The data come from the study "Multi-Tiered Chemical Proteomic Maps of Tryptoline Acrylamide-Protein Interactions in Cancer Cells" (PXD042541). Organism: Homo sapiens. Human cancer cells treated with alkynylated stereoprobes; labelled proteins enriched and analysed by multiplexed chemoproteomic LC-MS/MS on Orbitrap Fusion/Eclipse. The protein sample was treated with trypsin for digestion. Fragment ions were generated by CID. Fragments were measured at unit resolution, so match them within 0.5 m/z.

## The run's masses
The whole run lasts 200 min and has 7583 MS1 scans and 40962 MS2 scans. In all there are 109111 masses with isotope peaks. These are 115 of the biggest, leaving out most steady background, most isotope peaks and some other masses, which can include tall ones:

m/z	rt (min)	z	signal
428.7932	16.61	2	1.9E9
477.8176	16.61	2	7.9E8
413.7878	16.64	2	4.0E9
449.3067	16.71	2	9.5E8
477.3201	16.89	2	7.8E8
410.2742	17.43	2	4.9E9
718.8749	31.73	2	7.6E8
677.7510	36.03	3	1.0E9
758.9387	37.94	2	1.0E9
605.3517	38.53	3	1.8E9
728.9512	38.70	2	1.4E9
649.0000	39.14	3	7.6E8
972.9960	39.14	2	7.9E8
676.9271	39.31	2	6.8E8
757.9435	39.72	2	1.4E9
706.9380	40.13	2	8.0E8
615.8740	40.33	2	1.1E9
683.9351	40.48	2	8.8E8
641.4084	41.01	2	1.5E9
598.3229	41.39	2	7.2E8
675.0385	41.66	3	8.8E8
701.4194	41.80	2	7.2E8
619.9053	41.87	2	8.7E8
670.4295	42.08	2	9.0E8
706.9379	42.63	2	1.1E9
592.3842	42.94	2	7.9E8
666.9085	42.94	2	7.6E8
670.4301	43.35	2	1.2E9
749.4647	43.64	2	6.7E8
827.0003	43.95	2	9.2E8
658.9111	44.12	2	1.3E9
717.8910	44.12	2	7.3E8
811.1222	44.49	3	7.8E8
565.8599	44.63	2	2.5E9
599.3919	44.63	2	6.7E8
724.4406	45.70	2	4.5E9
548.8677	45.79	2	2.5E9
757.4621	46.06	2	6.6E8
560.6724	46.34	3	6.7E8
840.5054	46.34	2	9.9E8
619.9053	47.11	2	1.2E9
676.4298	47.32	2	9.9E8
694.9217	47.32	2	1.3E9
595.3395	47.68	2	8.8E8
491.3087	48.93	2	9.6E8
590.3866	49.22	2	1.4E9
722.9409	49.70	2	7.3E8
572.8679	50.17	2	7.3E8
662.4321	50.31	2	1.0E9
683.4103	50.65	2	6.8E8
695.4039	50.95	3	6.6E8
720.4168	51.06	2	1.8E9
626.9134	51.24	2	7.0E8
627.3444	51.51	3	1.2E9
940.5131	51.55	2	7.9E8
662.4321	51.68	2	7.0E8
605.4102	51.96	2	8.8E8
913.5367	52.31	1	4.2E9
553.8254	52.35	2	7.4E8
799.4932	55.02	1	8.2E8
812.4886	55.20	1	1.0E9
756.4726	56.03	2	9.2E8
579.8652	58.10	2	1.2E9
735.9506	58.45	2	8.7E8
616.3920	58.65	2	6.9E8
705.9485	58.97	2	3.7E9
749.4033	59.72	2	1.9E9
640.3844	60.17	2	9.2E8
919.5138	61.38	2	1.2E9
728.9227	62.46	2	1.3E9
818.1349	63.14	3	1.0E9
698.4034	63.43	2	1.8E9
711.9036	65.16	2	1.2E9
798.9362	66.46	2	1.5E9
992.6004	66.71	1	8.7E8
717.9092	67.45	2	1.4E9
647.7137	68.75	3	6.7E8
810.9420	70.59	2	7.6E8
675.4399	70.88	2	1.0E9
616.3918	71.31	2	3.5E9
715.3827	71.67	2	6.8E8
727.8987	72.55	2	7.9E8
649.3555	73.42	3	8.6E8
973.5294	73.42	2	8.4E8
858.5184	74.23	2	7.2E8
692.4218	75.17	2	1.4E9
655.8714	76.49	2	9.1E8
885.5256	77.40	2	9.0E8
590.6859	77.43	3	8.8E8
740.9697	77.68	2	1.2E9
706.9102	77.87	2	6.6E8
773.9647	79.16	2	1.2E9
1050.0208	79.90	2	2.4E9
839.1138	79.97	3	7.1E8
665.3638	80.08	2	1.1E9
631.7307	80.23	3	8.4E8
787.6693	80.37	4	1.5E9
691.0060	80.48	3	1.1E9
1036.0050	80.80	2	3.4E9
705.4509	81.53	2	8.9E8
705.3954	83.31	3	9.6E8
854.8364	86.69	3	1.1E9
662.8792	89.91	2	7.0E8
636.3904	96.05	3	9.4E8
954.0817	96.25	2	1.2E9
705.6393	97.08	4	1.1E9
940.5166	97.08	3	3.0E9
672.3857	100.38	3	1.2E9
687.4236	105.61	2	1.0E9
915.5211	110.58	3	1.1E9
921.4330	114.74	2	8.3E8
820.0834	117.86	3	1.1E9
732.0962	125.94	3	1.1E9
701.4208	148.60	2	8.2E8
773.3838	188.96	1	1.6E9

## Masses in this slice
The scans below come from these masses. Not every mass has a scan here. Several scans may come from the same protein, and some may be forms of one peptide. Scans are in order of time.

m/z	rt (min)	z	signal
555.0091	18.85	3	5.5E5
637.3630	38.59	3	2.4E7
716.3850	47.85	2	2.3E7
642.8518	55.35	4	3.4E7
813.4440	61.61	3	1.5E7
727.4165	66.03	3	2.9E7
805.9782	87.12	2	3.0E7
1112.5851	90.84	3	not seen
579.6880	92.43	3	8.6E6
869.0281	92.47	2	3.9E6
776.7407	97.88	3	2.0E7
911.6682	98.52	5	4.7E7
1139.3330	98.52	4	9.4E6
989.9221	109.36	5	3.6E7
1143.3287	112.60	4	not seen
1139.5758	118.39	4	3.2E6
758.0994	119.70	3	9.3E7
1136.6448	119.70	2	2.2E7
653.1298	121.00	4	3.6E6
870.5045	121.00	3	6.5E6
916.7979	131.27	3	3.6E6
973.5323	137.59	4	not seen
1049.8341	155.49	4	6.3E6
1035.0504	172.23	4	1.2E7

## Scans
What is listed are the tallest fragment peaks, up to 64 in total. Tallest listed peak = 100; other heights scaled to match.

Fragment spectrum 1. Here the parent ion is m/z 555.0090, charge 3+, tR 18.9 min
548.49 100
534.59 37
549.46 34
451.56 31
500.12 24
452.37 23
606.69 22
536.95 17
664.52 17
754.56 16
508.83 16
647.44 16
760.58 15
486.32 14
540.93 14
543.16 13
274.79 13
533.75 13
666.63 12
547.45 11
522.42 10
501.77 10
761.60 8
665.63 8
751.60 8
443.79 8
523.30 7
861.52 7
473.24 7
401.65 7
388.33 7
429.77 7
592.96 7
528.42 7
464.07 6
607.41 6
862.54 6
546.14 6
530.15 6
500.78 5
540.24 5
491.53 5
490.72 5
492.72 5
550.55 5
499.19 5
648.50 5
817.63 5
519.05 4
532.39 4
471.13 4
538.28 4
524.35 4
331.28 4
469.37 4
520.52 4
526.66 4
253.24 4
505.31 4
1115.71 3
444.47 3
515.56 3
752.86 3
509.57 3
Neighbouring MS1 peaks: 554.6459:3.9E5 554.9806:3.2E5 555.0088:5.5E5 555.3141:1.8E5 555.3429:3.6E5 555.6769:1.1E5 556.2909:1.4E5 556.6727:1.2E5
Peak identities: 451.56 y1 | 548.49 y2 | 274.79 y2++ | 508.83 y6++ | 1115.71 b7 | 606.69 y8-H2O++ or b8++
Peptide call: [+304.2071]-EDVLPTRPK[+304.2071]
Confidence: 95%
Protein: Forkhead box protein J3 (FOXJ3, Q9UPW0)

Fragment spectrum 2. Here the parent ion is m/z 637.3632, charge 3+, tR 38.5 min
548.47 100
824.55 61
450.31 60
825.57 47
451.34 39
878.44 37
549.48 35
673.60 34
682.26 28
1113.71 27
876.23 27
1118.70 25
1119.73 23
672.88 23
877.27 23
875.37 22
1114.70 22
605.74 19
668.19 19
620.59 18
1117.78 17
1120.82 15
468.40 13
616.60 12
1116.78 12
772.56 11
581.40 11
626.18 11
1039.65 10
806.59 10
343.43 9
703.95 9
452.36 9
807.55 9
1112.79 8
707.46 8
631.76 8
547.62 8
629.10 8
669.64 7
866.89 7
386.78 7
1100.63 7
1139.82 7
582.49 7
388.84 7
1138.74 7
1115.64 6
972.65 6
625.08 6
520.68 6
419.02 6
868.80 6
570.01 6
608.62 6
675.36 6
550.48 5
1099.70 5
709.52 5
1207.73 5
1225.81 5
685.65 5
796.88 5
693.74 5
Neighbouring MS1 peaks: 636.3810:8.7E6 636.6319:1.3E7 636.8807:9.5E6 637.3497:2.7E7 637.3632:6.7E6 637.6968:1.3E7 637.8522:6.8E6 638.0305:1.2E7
Peak identities: 548.47 y2 | 685.65 y3 | 343.43 y3++ | 772.56 y4 | 386.78 y4++ | 620.59 b3 | 707.46 b4 | 1039.65 b7 | 1138.74 b8 | 570.01 b8++ | 1225.81 b9 | 682.26 b10++ | 1207.73 b9-H2O | 672.88 b10-H2O++ | 631.76 parent-H2O+++ | 549.48 y2 iso1
Peptide call: [+304.2071]-SIDSFGQVSHPK[+304.2071]
Confidence: 99%
Protein: Spermatogenesis-associated serine-rich protein 2 (SPATS2, Q86XZ4)

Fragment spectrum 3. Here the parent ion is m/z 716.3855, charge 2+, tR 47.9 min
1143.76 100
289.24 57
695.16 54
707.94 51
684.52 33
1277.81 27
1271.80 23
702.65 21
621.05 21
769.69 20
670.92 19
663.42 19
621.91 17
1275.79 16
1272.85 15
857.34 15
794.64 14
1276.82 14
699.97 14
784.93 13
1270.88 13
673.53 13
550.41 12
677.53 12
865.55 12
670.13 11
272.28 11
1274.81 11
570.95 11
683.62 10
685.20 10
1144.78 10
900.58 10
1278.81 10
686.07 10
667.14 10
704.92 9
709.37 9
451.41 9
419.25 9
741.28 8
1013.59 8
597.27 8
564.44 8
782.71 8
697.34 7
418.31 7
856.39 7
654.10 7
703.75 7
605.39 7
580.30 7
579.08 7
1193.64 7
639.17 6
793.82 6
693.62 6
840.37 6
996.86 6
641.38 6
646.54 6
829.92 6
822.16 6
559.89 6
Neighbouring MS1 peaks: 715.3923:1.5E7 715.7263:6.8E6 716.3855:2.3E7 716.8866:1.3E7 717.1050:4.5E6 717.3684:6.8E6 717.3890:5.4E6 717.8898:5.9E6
Peak identities: 289.24 y2 | 900.58 y7 | 1013.59 y8 | 419.25 b1 | 702.65 b4 | 865.55 b5 | 1143.76 b7 | 272.28 y2-NH3 | 550.41 y4-NH3 | 684.52 b4-H2O | 703.75 b4 iso1 | 1144.78 b7 iso1
Peptide call: [+304.2071]-NLGLYYDNR
Confidence: 60%
Protein: Ubiquitin-protein ligase E3A (UBE3A, Q05086), if the peptide is right

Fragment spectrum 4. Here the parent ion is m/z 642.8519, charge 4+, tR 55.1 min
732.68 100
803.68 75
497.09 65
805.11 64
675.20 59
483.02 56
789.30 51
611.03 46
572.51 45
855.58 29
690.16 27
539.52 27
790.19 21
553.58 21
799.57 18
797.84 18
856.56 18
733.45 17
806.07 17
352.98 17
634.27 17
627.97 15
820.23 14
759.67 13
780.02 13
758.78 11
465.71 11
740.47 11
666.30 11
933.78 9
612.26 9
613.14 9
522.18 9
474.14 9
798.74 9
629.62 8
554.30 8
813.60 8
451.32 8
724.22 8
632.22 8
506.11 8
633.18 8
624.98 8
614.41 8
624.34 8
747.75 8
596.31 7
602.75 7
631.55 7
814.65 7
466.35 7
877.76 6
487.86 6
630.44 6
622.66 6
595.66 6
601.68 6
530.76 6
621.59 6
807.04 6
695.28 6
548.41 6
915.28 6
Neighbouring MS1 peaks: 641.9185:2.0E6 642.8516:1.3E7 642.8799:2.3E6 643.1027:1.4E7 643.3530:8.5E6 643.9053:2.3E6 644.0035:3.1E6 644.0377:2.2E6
Peak identities: 352.98 y3++ | 539.52 y6++ | 624.34 y8++ | 675.20 y9++ | 732.68 y10++ | 789.30 y11++ | 915.28 y13++ | 740.47 b4 | 855.58 b5 | 497.09 b6++ | 553.58 b7++ | 611.03 b8++ | 690.16 b10++ | 820.23 b12++ | 856.56 b5 iso1
Peptide call: [+304.2071]-SYGQDHLDTGLFPEK[+304.2071]PR
Confidence: 99%
Protein: Sodium-dependent multivitamin transporter (SLC5A6, Q9Y289)

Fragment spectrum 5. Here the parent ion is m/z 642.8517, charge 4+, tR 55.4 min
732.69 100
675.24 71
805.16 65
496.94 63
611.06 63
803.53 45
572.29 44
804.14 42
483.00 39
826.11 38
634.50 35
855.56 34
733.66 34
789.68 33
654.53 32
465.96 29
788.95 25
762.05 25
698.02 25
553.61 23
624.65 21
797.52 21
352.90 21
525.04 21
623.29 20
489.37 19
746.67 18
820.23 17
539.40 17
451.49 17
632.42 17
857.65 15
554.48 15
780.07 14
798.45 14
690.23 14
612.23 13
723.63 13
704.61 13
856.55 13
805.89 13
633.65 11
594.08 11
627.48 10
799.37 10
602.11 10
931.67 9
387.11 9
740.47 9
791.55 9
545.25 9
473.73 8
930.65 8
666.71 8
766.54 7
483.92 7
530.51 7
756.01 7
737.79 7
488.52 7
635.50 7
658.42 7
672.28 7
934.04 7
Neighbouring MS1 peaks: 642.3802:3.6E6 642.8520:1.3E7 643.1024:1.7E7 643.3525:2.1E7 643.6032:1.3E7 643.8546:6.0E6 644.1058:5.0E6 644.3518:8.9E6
Same precursor as scan 4 and at about the same time. Shared peaks include that scan's b8++, b10++, b12++, y3++, y8++, y9++, y10++ and y11++.
Peak identities: 704.61 y3 | 352.90 y3++ | 930.65 y5 | 465.96 y5++ | 624.65 y8++ | 675.24 y9++ | 732.69 y10++ | 788.95 y11++ | 857.65 y12++ | 572.29 y12+++ | 672.28 y15+++ | 740.47 b4 | 855.56 b5 | 496.94 b6++ | 611.06 b8++ | 690.23 b10++ | 746.67 b11++ | 820.23 b12++ | 766.54 b15+++ | 856.55 b5 iso1
Peptide call: [+304.2071]-SYGQDHLDTGLFPEK[+304.2071]PR
Confidence: 99%
Protein: Sodium-dependent multivitamin transporter (SLC5A6, Q9Y289)

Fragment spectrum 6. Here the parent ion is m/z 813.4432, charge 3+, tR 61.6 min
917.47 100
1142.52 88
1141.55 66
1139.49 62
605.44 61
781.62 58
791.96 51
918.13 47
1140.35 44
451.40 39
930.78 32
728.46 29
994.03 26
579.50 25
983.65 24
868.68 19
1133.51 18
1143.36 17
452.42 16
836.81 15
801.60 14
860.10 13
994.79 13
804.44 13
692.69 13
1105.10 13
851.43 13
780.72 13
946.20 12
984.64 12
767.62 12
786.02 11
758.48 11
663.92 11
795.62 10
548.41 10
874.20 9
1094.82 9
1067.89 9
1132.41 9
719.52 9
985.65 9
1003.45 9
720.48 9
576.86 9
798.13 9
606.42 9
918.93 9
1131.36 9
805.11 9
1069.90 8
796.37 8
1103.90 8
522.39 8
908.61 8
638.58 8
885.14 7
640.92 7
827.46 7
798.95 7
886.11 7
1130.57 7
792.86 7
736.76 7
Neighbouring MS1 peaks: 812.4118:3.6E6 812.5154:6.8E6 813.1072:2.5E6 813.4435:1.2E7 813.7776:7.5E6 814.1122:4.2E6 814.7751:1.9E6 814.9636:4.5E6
Peak identities: 451.40 y1 | 548.41 y2 | 605.44 y3 | 663.92 y7++ | 728.46 y8++ | 786.02 y9++ | 836.81 y10++ | 638.58 b2 | 767.62 b3 | 868.68 b4 | 983.65 b5 | 860.10 b9++ | 917.47 b10++ | 946.20 b11++ | 908.61 b10-H2O++ | 606.42 y3 iso1 | 984.64 b5 iso1
Peptide call: [+304.2071]-FWETDESSK[+304.2071]DGPK[+304.2071]
Confidence: 99%
Protein: Pumilio homolog 1 (PUM1, Q14671)

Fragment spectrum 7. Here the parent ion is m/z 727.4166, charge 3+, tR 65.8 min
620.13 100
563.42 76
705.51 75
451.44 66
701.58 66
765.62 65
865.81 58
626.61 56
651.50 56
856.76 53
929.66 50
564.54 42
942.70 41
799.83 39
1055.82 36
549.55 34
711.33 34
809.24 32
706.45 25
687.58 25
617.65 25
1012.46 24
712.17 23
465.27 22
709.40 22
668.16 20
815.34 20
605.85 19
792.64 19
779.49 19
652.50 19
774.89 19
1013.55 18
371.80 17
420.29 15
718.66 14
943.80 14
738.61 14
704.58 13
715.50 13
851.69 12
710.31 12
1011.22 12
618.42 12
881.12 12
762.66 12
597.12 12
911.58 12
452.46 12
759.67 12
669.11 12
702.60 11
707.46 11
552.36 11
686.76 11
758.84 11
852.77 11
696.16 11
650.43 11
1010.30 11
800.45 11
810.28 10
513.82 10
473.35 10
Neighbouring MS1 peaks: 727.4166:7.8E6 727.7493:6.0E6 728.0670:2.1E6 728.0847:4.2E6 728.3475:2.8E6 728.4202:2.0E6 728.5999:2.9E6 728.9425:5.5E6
Peak identities: 451.44 y1 | 564.54 y2 | 651.50 y3 | 779.49 y4 | 942.70 y5 | 1055.82 y6 | 626.61 y8++ | 738.61 y10++ | 881.12 y13++ | 420.29 b1 | 705.51 b4 | 929.66 b6 | 513.82 b7++ | 563.42 b8++ | 620.13 b9++ | 701.58 b10++ | 765.62 b11++ | 809.24 b12++ | 865.81 b13++ | 911.58 b6-H2O | 856.76 b13-H2O++ | 452.46 y1 iso1 | 652.50 y3 iso1 | 706.45 b4 iso1 | 943.80 y5 iso1
Peptide call: [+304.2071]-DLGDSHPVLYQSLK[+304.2071]
Confidence: 99%
Protein: Ubiquitin-protein ligase E3A (UBE3A, Q05086)

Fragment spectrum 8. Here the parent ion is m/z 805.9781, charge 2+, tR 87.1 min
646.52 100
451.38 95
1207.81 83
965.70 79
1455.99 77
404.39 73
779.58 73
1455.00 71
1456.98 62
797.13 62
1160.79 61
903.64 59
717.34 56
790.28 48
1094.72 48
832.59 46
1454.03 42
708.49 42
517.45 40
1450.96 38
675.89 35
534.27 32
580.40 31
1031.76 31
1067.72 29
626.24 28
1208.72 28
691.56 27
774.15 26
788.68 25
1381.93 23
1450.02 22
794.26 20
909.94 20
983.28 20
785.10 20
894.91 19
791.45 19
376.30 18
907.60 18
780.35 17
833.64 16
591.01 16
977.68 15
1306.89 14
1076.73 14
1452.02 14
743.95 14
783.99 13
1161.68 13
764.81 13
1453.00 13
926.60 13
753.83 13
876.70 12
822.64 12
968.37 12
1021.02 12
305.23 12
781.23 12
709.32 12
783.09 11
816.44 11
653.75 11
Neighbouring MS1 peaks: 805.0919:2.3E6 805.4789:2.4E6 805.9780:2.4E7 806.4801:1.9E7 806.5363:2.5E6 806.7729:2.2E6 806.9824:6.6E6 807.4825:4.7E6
Peak identities: 451.38 y1 | 580.40 y2 | 708.49 y3 | 779.58 y4 | 965.70 y5 | 1094.72 y6 | 1207.81 y7 | 404.39 b1 | 517.45 b2 | 646.52 b3 | 832.59 b4 | 903.64 b5 | 1031.76 b6 | 1160.79 b7 | 691.56 y3-NH3 | 1076.73 y6-H2O | 376.30 a1 | 797.13 parent-H2O++ | 709.32 y3 iso1 | 833.64 b4 iso1 | 1161.68 b7 iso1 | 1208.72 y7 iso1
Peptide call: [+304.2071]-VLEWAQEK[+304.2071]
Confidence: 99%
Protein: Protein FAM118B (FAM118B, Q9BPY3)

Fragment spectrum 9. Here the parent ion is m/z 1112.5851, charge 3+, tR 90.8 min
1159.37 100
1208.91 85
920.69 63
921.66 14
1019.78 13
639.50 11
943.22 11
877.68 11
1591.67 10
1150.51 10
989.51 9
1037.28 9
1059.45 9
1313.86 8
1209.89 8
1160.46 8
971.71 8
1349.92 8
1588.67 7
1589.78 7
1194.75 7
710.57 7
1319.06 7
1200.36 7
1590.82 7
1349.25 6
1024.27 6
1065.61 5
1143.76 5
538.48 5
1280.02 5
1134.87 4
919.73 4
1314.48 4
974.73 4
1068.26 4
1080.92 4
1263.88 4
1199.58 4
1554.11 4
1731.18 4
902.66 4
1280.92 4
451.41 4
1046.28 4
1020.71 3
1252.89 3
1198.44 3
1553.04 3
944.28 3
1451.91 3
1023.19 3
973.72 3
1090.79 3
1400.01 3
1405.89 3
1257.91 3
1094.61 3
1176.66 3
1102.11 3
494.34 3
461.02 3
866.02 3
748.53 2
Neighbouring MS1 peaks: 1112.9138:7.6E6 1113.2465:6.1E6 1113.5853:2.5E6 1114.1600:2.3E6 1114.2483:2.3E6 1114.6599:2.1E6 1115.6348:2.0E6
Peak identities: 451.41 y1 | 538.48 y2 | 639.50 y3 | 710.57 y4 | 920.69 y6 | 461.02 y6++ | 1019.78 y7 | 1134.87 y8 | 1263.88 y9 | 1451.91 y11 | 1080.92 y17++ | 748.53 b4 | 1176.66 b8 | 1405.89 b10 | 1553.04 b11 | 877.68 b13++ | 943.22 b14++ | 971.71 b15++ | 1037.28 b16++ | 1159.37 b18++ | 1208.91 b19++ | 1313.86 b21++ | 1349.25 b22++ | 1400.01 b23++ | 902.66 y6-H2O | 1150.51 b18-H2O++ or b18-NH3++ | 921.66 y6 iso1 | 1020.71 y7 iso1 | 1554.11 b11 iso1
Peptide call: [+304.2071]-SLSRPTTETQFSNMGMEDVPLATSK[+304.2071]
Confidence: 99%
Protein: Spermatogenesis-associated serine-rich protein 2 (SPATS2, Q86XZ4)

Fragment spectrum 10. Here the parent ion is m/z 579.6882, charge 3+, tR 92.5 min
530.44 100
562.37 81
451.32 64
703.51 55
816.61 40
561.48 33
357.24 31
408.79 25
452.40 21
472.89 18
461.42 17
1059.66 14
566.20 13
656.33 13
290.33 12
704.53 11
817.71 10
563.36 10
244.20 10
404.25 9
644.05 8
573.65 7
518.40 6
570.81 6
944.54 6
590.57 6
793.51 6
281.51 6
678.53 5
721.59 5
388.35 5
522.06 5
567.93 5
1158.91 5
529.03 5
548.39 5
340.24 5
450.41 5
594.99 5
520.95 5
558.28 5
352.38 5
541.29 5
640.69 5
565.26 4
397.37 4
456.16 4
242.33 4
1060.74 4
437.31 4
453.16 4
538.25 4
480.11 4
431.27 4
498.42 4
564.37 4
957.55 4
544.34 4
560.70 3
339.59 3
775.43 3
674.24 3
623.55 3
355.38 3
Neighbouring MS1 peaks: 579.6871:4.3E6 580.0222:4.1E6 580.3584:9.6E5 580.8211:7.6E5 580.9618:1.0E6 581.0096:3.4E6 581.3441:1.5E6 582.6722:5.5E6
Peak identities: 451.32 y1 | 290.33 y2++ | 678.53 y3 | 793.51 y4 | 461.42 y5++ | 404.25 b1 | 590.57 b3 | 703.51 b4 | 816.61 b5 | 408.79 b5++ | 944.54 b6 | 472.89 b6++ | 1059.66 b7 | 530.44 b7++ | 644.05 b9++ | 561.48 y2-H2O | 562.37 a3 | 452.40 y1 iso1 | 704.53 b4 iso1 | 817.71 b5 iso1 | 1060.74 b7 iso1
Peptide call: [+304.2071]-VEGILQDVQK[+304.2071]
Confidence: 99%
Protein: DNA-binding protein RFX5 (RFX5, P48382)

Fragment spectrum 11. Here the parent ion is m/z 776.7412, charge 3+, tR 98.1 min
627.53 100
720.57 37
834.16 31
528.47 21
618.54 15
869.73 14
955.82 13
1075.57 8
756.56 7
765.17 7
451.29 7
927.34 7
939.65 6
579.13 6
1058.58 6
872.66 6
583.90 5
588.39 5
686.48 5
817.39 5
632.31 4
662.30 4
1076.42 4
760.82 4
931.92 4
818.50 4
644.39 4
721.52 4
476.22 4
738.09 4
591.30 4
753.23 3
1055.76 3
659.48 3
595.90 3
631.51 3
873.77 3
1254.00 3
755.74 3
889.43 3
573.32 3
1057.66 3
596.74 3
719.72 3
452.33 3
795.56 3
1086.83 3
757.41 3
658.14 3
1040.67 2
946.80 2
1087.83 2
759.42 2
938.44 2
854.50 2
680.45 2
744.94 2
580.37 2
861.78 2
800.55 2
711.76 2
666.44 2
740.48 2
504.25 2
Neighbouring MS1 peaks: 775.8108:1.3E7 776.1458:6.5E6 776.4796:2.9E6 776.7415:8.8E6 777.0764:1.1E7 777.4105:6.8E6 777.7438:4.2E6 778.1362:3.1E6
Peak identities: 588.39 y2 | 659.48 y3 | 1055.76 y7 | 528.47 y7++ | 627.53 y9++ | 720.57 y10++ | 834.16 y12++ | 869.73 y13++ | 955.82 y15++ | 476.22 b5 | 591.30 b6 | 662.30 b7 | 889.43 b9 | 1075.57 b10 | 618.54 y14+++ or y9-H2O++ | 1076.42 b10 iso1
Peptide call: VGDFGDAINWPTPGEIAHK[+304.2071]
Confidence: 99%
Protein: La-related protein 1 (LARP1, Q6PKG0)

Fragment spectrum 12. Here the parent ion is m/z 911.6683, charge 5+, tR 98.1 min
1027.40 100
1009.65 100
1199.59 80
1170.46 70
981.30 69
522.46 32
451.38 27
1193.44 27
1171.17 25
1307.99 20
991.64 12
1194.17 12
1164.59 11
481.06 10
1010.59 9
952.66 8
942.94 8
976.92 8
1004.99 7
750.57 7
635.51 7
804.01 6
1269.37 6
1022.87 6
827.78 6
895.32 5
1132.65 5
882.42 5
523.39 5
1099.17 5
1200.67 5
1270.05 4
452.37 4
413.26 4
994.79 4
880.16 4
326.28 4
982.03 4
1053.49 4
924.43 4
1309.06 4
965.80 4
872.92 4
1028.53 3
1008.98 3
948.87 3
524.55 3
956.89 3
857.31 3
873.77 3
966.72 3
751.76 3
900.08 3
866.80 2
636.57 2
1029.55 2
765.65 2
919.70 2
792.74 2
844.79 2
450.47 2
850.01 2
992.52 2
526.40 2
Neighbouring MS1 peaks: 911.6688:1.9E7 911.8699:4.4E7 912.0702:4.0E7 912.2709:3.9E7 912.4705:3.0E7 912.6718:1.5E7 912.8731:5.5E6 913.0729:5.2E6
Peak identities: 451.38 y1 | 522.46 y2 | 635.51 y3 | 750.57 y4 | 481.06 y6++ | 452.37 y1 iso1 | 523.39 y2 iso1 | 636.57 y3 iso1 | 751.76 y4 iso1
Peptide call: [+304.2071]-C[+57.0215]SDAAGYPHATHDLEGPPLDAYSIQGQHTISPLDLAK[+304.2071]
Confidence: 90%
Protein: Poly(rC)-binding protein 1 (PCBP1, Q15365)

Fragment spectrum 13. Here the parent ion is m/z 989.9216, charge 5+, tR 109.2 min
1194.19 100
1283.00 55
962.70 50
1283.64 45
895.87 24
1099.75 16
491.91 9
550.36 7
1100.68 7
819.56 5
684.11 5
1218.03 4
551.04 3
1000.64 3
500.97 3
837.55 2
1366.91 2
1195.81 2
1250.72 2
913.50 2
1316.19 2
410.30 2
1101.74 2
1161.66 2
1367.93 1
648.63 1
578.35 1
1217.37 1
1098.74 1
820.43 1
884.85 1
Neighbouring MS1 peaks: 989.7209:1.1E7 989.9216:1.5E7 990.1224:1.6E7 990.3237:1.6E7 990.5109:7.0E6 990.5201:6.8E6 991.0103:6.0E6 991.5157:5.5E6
Peak identities: 1250.72 y28+++ | 1283.00 y29+++ | 1316.19 y30+++ | 837.55 b6 | 1000.64 b7 | 500.97 b7++ | 1099.75 b8 | 1366.91 b11 | 684.11 b11++ | 819.56 b6-H2O | 491.91 b7-H2O++ | 820.43 b6-H2O iso1 | 1100.68 b8 iso1 | 1367.93 b11 iso1
Peptide call: [+304.2071]-GSESATYVPVAPPTPAWQPEIK[+304.2071]PEPAWHDQDETSSVK[+304.2071] isolated at M+1
Confidence: 90%
Protein: La-related protein 1 (LARP1, Q6PKG0)

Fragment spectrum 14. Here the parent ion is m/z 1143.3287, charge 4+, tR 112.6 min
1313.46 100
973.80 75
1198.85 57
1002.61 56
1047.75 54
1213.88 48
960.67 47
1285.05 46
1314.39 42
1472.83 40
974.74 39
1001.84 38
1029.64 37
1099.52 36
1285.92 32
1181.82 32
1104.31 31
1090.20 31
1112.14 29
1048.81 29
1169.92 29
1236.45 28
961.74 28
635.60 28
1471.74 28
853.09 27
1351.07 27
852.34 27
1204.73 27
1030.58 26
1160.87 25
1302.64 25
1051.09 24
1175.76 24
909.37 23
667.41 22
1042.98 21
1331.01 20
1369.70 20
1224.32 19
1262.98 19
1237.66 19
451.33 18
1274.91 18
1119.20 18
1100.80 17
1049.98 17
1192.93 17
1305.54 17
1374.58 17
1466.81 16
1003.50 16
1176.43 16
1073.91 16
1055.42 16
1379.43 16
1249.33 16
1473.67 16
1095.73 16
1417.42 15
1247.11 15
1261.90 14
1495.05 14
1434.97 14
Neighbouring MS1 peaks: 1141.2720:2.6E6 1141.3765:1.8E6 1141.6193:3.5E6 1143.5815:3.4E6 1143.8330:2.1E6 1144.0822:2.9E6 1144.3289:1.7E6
Peak identities: -
Peptide call: unknown

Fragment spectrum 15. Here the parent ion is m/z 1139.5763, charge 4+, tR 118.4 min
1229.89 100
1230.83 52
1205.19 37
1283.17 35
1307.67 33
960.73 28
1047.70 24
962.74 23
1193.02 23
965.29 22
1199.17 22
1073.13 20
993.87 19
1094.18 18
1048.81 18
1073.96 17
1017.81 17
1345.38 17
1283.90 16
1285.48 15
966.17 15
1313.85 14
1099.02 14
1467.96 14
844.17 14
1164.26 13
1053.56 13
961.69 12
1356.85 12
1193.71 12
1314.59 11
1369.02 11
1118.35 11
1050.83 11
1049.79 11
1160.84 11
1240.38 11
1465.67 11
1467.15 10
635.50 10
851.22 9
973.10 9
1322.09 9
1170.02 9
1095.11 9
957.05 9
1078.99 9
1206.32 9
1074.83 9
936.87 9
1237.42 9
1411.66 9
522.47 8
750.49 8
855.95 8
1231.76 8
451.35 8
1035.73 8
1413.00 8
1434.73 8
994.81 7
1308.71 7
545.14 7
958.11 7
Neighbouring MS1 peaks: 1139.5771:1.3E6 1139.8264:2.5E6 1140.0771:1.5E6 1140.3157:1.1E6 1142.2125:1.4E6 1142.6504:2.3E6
Peak identities: 451.35 y1 | 522.47 y2 | 635.50 y3 | 750.49 y4 | 960.73 y6 | 1047.70 y7 | 1160.84 y8 | 1285.48 y21++ | 1313.85 y22++ | 1434.73 y24++ | 993.87 b16++ | 1205.19 b20++ | 1322.09 b22++ | 1307.67 b34+++ | 1356.85 b23-H2O++ | 1413.00 b24-H2O++ | 957.05 y24+++ or y15++ | 961.69 y6 iso1 | 1048.81 y7 iso1
Peptide call: [+304.2071]-C[+57.0215]SDAAGYPHATHDLEGPPLDAYSIQGQ[+0.9840]HTISPLDLAK[+304.2071]
Confidence: 45%
Not ruled out: [+304.2071]-C[+57.0215]SDAAGYPHATHDLEGPPLDAYSIQ[+0.9840]GQHTISPLDLAK[+304.2071] 45%
Same sequence; the site is what is uncertain.
Protein: Poly(rC)-binding protein 1 (PCBP1, Q15365)

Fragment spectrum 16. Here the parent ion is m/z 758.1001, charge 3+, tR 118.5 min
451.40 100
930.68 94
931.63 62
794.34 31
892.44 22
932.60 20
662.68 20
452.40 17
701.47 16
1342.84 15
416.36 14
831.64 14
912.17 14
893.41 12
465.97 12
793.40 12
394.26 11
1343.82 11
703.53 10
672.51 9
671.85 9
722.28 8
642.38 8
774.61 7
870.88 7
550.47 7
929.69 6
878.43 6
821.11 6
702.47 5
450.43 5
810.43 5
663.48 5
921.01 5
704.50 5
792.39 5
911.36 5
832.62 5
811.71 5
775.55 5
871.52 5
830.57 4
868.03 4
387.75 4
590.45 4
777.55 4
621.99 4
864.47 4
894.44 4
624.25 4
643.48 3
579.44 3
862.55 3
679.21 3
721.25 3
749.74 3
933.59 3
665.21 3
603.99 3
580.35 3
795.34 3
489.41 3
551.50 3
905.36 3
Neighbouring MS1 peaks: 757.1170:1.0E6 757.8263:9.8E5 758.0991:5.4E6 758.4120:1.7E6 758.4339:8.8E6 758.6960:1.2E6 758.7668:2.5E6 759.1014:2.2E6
Peak identities: 451.40 y1 | 550.47 y2 | 701.47 y3 | 830.57 y4 | 1342.84 y9 | 892.44 y14++ | 489.41 b2 | 590.45 b3 | 703.53 b4 | 774.61 b5 | 831.64 b6 | 930.68 b7 | 465.97 b7++ | 621.99 b10++ | 722.28 b12++ | 662.68 b11-H2O++ | 671.85 y9++ or b11++ | 452.40 y1 iso1 | 551.50 y2 iso1 | 702.47 y3 iso1 | 704.50 b4 iso1 | 775.55 b5 iso1 | 832.62 b6 iso1 | 1343.82 y9 iso1
Peptide call: [+304.2071]-AITIAGVPQSVTEC[+47.9847]VK[+304.2071]
Confidence: 90%
Protein: Poly(rC)-binding protein 1 (PCBP1, Q15365)

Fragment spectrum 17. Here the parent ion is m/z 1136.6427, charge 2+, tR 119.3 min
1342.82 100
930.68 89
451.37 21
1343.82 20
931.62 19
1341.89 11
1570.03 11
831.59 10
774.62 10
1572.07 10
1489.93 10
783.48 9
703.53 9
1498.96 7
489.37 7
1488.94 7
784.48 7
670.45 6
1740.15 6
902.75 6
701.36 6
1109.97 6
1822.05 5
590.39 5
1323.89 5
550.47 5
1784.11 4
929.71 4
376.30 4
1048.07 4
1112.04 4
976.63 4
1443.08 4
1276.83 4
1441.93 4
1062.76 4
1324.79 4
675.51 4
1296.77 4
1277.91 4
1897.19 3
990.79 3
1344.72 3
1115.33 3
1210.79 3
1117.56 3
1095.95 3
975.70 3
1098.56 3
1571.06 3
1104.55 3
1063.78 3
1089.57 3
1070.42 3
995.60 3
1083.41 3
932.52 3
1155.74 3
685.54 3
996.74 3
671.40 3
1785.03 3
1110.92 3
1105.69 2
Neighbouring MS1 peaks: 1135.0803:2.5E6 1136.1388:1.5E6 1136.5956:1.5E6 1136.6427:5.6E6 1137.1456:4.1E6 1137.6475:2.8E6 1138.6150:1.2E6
The same neutral mass as scan 16, at another charge. Shared peaks include that scan's b4, b5, b6, b7, y1, y2, y3 and y9.
Peak identities: 451.37 y1 | 550.47 y2 | 701.36 y3 | 1117.56 y7 | 1342.82 y9 | 1441.93 y10 | 1498.96 y11 | 1570.03 y12 | 1784.11 y14 | 1897.19 y15 | 376.30 b1 | 489.37 b2 | 590.39 b3 | 703.53 b4 | 774.62 b5 | 831.59 b6 | 930.68 b7 | 1155.74 b9 | 1341.89 b11 | 1443.08 b12 | 1572.07 b13 | 1822.05 b15 | 685.54 b4-H2O | 1323.89 b11-H2O | 675.51 a4 | 902.75 a7 | 1343.82 y9 iso1 | 1571.06 y12 iso1 | 1785.03 y14 iso1
Peptide call: [+304.2071]-AITIAGVPQSVTEC[+47.9847]VK[+304.2071]
Confidence: 90%
Protein: Poly(rC)-binding protein 1 (PCBP1, Q15365)

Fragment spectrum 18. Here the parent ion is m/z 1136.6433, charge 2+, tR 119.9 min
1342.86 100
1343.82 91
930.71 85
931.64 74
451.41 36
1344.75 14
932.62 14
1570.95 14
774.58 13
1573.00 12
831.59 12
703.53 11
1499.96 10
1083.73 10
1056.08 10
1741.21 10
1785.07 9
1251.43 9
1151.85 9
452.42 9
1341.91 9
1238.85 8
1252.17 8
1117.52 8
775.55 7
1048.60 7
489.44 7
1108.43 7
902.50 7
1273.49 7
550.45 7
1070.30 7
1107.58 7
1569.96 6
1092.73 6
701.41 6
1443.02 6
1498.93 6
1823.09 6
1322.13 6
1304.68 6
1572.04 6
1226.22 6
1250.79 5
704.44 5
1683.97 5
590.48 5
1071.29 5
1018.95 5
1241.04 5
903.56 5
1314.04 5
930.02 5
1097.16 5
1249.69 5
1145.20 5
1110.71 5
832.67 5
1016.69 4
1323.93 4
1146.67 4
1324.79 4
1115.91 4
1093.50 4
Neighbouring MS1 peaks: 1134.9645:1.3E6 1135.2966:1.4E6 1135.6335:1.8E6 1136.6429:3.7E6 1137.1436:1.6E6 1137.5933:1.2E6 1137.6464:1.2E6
The same precursor as scan 17. Shared peaks include that scan's b12, y1, y2, y3, y7, y9, y11 and y12.
Peak identities: 451.41 y1 | 550.45 y2 | 701.41 y3 | 1117.52 y7 | 1342.86 y9 | 1498.93 y11 | 1569.96 y12 | 489.44 b2 | 590.48 b3 | 703.53 b4 | 774.58 b5 | 831.59 b6 | 930.71 b7 | 1341.91 b11 | 1443.02 b12 | 1323.93 b11-H2O | 452.42 y1 iso1 | 704.44 b4 iso1 | 775.55 b5 iso1 | 832.67 b6 iso1 | 1343.82 y9 iso1
Peptide call: [+304.2071]-AITIAGVPQSVTEC[+47.9847]VK[+304.2071]
Confidence: 90%
Protein: Poly(rC)-binding protein 1 (PCBP1, Q15365)

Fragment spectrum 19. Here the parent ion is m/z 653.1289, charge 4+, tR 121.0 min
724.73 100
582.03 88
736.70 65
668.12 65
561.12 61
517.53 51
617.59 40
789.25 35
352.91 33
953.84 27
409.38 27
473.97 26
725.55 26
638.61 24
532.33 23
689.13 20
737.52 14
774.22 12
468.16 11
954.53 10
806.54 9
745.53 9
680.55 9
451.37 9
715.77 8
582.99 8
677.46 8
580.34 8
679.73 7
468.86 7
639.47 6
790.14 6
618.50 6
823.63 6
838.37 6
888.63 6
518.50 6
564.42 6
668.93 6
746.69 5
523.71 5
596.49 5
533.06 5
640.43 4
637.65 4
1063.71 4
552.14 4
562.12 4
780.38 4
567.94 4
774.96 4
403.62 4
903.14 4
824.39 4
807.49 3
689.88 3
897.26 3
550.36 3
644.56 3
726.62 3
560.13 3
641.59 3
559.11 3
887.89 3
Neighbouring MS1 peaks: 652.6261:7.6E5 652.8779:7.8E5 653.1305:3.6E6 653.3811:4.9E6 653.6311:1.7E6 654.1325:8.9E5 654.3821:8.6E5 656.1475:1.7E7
Peak identities: 352.91 y3++ | 409.38 y4++ | 473.97 y5++ | 517.53 y6++ | 561.12 y7++ | 617.59 y8++ | 668.12 y9++ | 724.73 y10++ | 774.22 y11++ | 564.42 b2 | 677.46 b3 | 806.54 b4 | 1063.71 b6 | 532.33 b6++ | 582.03 b7++ | 638.61 b8++ | 689.13 b9++ | 745.53 b10++ | 789.25 b11++ | 953.84 b14++ | 736.70 b10-H2O++ | 807.49 b4 iso1
Peptide call: [+304.2071]-MQLEEQVLTISSEIPK[+304.2071]R
Confidence: 99%
Protein: RAD50-interacting protein 1 (RINT1, Q6NUQ1)

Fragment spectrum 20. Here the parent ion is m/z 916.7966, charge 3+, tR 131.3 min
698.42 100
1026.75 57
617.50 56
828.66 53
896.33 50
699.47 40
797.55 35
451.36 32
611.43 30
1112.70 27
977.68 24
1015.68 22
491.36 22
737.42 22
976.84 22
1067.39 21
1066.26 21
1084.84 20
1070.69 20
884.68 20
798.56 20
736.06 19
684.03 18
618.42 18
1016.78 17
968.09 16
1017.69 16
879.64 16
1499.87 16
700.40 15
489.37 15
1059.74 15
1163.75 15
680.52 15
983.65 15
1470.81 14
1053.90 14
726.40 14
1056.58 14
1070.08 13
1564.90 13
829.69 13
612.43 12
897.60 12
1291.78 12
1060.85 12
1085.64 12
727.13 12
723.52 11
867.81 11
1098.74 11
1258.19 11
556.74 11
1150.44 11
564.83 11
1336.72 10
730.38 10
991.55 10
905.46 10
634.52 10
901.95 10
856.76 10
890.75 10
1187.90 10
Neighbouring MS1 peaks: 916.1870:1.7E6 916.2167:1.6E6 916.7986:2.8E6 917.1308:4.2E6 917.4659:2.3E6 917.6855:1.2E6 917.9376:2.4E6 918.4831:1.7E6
Peak identities: 451.36 y1 | 611.43 y2 | 698.42 y3 | 797.55 y4 | 983.65 y6 | 1098.74 y7 | 867.81 y12++ | 489.37 b2 | 617.50 b3 | 1015.68 b6 | 976.84 b14++ | 612.43 y2 iso1 | 618.42 b3 iso1 | 699.47 y3 iso1 | 798.56 y4 iso1 | 1016.78 b6 iso1
Peptide call: [+304.2071]-ALQPDWFQC[+57.0215]LSDGEVSC[+57.0215]K[+304.2071]
Confidence: 99%
Protein: Queuine tRNA-ribosyltransferase accessory subunit 2 (QTRT2, Q9H974)

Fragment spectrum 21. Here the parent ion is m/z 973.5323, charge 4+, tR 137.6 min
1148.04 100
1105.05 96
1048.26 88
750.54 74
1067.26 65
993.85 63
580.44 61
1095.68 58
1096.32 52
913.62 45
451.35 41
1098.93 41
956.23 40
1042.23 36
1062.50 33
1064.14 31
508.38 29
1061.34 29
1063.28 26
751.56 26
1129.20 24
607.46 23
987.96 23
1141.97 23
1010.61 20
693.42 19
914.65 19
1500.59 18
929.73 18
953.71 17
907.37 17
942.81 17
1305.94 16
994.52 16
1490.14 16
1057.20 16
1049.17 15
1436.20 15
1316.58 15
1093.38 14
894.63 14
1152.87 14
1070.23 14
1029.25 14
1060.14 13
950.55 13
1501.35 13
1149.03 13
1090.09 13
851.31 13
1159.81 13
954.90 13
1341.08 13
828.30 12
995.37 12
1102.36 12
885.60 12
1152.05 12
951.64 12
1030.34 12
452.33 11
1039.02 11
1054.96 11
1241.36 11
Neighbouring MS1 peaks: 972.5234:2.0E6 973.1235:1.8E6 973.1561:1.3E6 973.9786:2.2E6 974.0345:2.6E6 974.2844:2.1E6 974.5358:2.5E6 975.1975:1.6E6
Peak identities: 451.35 y1 | 580.44 y2 | 693.42 y3 | 750.54 y4 | 913.62 y5 | 885.60 b12++ | 1341.08 b17++ | 956.23 b19+++ | 1490.14 b20++ | 993.85 b20+++ | 1048.26 b21+++ | 1067.26 b22+++ | 1105.05 b23+++ | 1148.04 b24+++ | 1152.87 y15-H2O++ | 452.33 y1 iso1 | 751.56 y4 iso1 | 914.65 y5 iso1
Peptide call: LDIFK[+304.2071]DFQEETVK[+304.2071]DYEAGQLYGLEK[+304.2071]
Confidence: 90%
Protein: La-related protein 1 (LARP1, Q6PKG0)

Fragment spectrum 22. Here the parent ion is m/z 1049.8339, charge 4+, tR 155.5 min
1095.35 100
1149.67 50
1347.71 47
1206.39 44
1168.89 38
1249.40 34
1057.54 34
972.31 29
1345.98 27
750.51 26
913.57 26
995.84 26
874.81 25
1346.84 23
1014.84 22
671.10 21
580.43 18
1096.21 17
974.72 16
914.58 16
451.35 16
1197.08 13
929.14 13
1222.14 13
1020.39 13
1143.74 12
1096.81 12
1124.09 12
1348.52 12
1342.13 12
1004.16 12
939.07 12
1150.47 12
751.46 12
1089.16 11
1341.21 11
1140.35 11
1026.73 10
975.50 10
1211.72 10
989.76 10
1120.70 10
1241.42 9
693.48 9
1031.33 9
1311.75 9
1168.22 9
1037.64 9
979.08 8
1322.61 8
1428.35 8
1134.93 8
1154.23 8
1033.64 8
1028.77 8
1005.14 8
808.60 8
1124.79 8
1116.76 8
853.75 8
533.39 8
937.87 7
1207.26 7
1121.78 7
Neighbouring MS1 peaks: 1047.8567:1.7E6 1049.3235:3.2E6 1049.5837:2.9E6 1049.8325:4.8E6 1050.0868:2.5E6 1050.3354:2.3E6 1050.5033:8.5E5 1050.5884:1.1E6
Peak identities: 451.35 y1 | 580.43 y2 | 693.48 y3 | 750.51 y4 | 913.57 y5 | 1026.73 y6 | 1211.72 y8 | 1428.35 y19++ | 533.39 b2 | 671.10 b6++ | 808.60 b8++ | 937.87 b10++ | 1037.64 b12++ | 874.81 b14+++ | 995.84 b17+++ | 1014.84 b18+++ | 1057.54 b19+++ | 1095.35 b20+++ | 1149.67 b21+++ | 1206.39 b23+++ | 1249.40 b24+++ | 1028.77 b12-H2O++ | 751.46 y4 iso1 | 914.58 y5 iso1
Peptide call: [+304.2071]-LDIFK[+304.2071]DFQEETVK[+304.2071]DYEAGQLYGLEK[+304.2071] isolated at M+1
Confidence: 80%
Not ruled out: [+304.2071]-LDIFK[+304.2071]DFQ[+0.9840]EETVK[+304.2071]DYEAGQLYGLEK[+304.2071] 5%
The extra dalton could be deamidation or an isotope peak.
Protein: La-related protein 1 (LARP1, Q6PKG0)

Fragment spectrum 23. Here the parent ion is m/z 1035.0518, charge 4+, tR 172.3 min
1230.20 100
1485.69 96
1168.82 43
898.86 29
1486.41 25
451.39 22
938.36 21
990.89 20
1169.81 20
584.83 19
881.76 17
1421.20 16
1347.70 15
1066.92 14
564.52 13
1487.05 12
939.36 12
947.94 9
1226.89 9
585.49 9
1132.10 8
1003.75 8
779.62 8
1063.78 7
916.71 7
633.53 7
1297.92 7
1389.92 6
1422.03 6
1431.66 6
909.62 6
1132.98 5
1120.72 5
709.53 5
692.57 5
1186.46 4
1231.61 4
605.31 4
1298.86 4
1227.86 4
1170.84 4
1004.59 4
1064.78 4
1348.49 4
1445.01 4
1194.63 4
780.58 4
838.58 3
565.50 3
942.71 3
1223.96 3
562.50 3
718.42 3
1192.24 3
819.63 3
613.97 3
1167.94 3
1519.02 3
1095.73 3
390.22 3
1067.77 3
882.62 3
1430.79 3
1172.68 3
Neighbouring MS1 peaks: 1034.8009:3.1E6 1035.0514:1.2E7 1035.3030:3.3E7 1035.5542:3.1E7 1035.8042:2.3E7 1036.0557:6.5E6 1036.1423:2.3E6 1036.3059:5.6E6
Peak identities: 451.39 y1 | 564.52 y2 | 692.57 y3 | 779.62 y4 | 942.71 y5 | 1168.82 y7 | 584.83 y7++ | 1297.92 y8 | 1445.01 y9 | 1003.75 y11++ | 916.71 b6 | 1063.78 b7 | 1226.89 b8 | 1389.92 b9 | 1519.02 b10 | 881.76 b12++ | 938.36 b13++ | 1066.92 b15++ | 1347.70 b17++ | 1421.20 b18++ | 1485.69 b19++ | 565.50 y2 iso1 | 780.58 y4 iso1 | 1064.78 b7 iso1 | 1169.81 y7 iso1 | 1227.86 b8 iso1 | 1298.86 y8 iso1
Peptide call: [+304.2071]-VINDGLFYYEQDLWAEK[+304.2071]FEPEYSQIK[+304.2071]
Confidence: 99%
Protein: La-related protein 1 (LARP1, Q6PKG0)

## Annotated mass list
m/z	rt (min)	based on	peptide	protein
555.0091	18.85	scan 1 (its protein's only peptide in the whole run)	[+304.2071]-EDVLPTRPK[+304.2071]	FOXJ3 (rests on one peptide)
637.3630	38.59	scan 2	[+304.2071]-SIDSFGQVSHPK[+304.2071]	SPATS2
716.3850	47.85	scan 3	[+304.2071]-NLGLYYDNR (uncertain)	UBE3A, if the peptide is right
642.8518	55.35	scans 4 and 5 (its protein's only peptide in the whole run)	[+304.2071]-SYGQDHLDTGLFPEK[+304.2071]PR	SLC5A6 (rests on one peptide)
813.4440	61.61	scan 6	[+304.2071]-FWETDESSK[+304.2071]DGPK[+304.2071]	PUM1
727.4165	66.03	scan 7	[+304.2071]-DLGDSHPVLYQSLK[+304.2071]	UBE3A
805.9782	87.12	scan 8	[+304.2071]-VLEWAQEK[+304.2071]	FAM118B
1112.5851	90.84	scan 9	[+304.2071]-SLSRPTTETQFSNMGMEDVPLATSK[+304.2071]	SPATS2
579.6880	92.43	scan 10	[+304.2071]-VEGILQDVQK[+304.2071]	RFX5
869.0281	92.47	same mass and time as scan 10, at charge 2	[+304.2071]-VEGILQDVQK[+304.2071]	RFX5
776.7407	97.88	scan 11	VGDFGDAINWPTPGEIAHK[+304.2071]	LARP1
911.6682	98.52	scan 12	[+304.2071]-C[+57.0215]SDAAGYPHATHDLEGPPLDAYSIQGQHTISPLDLAK[+304.2071]	PCBP1
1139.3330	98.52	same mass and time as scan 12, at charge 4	[+304.2071]-C[+57.0215]SDAAGYPHATHDLEGPPLDAYSIQGQHTISPLDLAK[+304.2071]	PCBP1
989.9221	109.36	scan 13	[+304.2071]-GSESATYVPVAPPTPAWQPEIK[+304.2071]PEPAWHDQDETSSVK[+304.2071] isolated at M+1	LARP1
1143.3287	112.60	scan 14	unknown	-
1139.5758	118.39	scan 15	[+304.2071]-C[+57.0215]SDAAGYPHATHDLEGPPLDAYSIQGQ[+0.9840]HTISPLDLAK[+304.2071] (site uncertain)	PCBP1
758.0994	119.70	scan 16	[+304.2071]-AITIAGVPQSVTEC[+47.9847]VK[+304.2071]	PCBP1
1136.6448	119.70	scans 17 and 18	[+304.2071]-AITIAGVPQSVTEC[+47.9847]VK[+304.2071]	PCBP1
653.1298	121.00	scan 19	[+304.2071]-MQLEEQVLTISSEIPK[+304.2071]R	RINT1
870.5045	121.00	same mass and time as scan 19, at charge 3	[+304.2071]-MQLEEQVLTISSEIPK[+304.2071]R	RINT1
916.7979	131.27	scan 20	[+304.2071]-ALQPDWFQC[+57.0215]LSDGEVSC[+57.0215]K[+304.2071]	QTRT2
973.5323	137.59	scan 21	LDIFK[+304.2071]DFQEETVK[+304.2071]DYEAGQLYGLEK[+304.2071]	LARP1
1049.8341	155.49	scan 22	[+304.2071]-LDIFK[+304.2071]DFQEETVK[+304.2071]DYEAGQLYGLEK[+304.2071] isolated at M+1 (uncertain)	LARP1
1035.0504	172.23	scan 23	[+304.2071]-VINDGLFYYEQDLWAEK[+304.2071]FEPEYSQIK[+304.2071]	LARP1

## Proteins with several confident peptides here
- Scans 2 and 9: 2 peptides of Spermatogenesis-associated serine-rich protein 2 (SPATS2, Q86XZ4). These scans cover residues 208-232 and 364-375 of its 545 residues.
- Scans 11, 13, 21, 22 and 23: 4 peptides of La-related protein 1 (LARP1, Q6PKG0). These scans cover residues 167-185, 290-326, 678-703 and 968-992 of its 1096 residues.
- Scans 12, 15, 16, 17 and 18: 2 peptides of Poly(rC)-binding protein 1 (PCBP1, Q15365). These scans cover residues 145-160 and 201-237 of its 356 residues.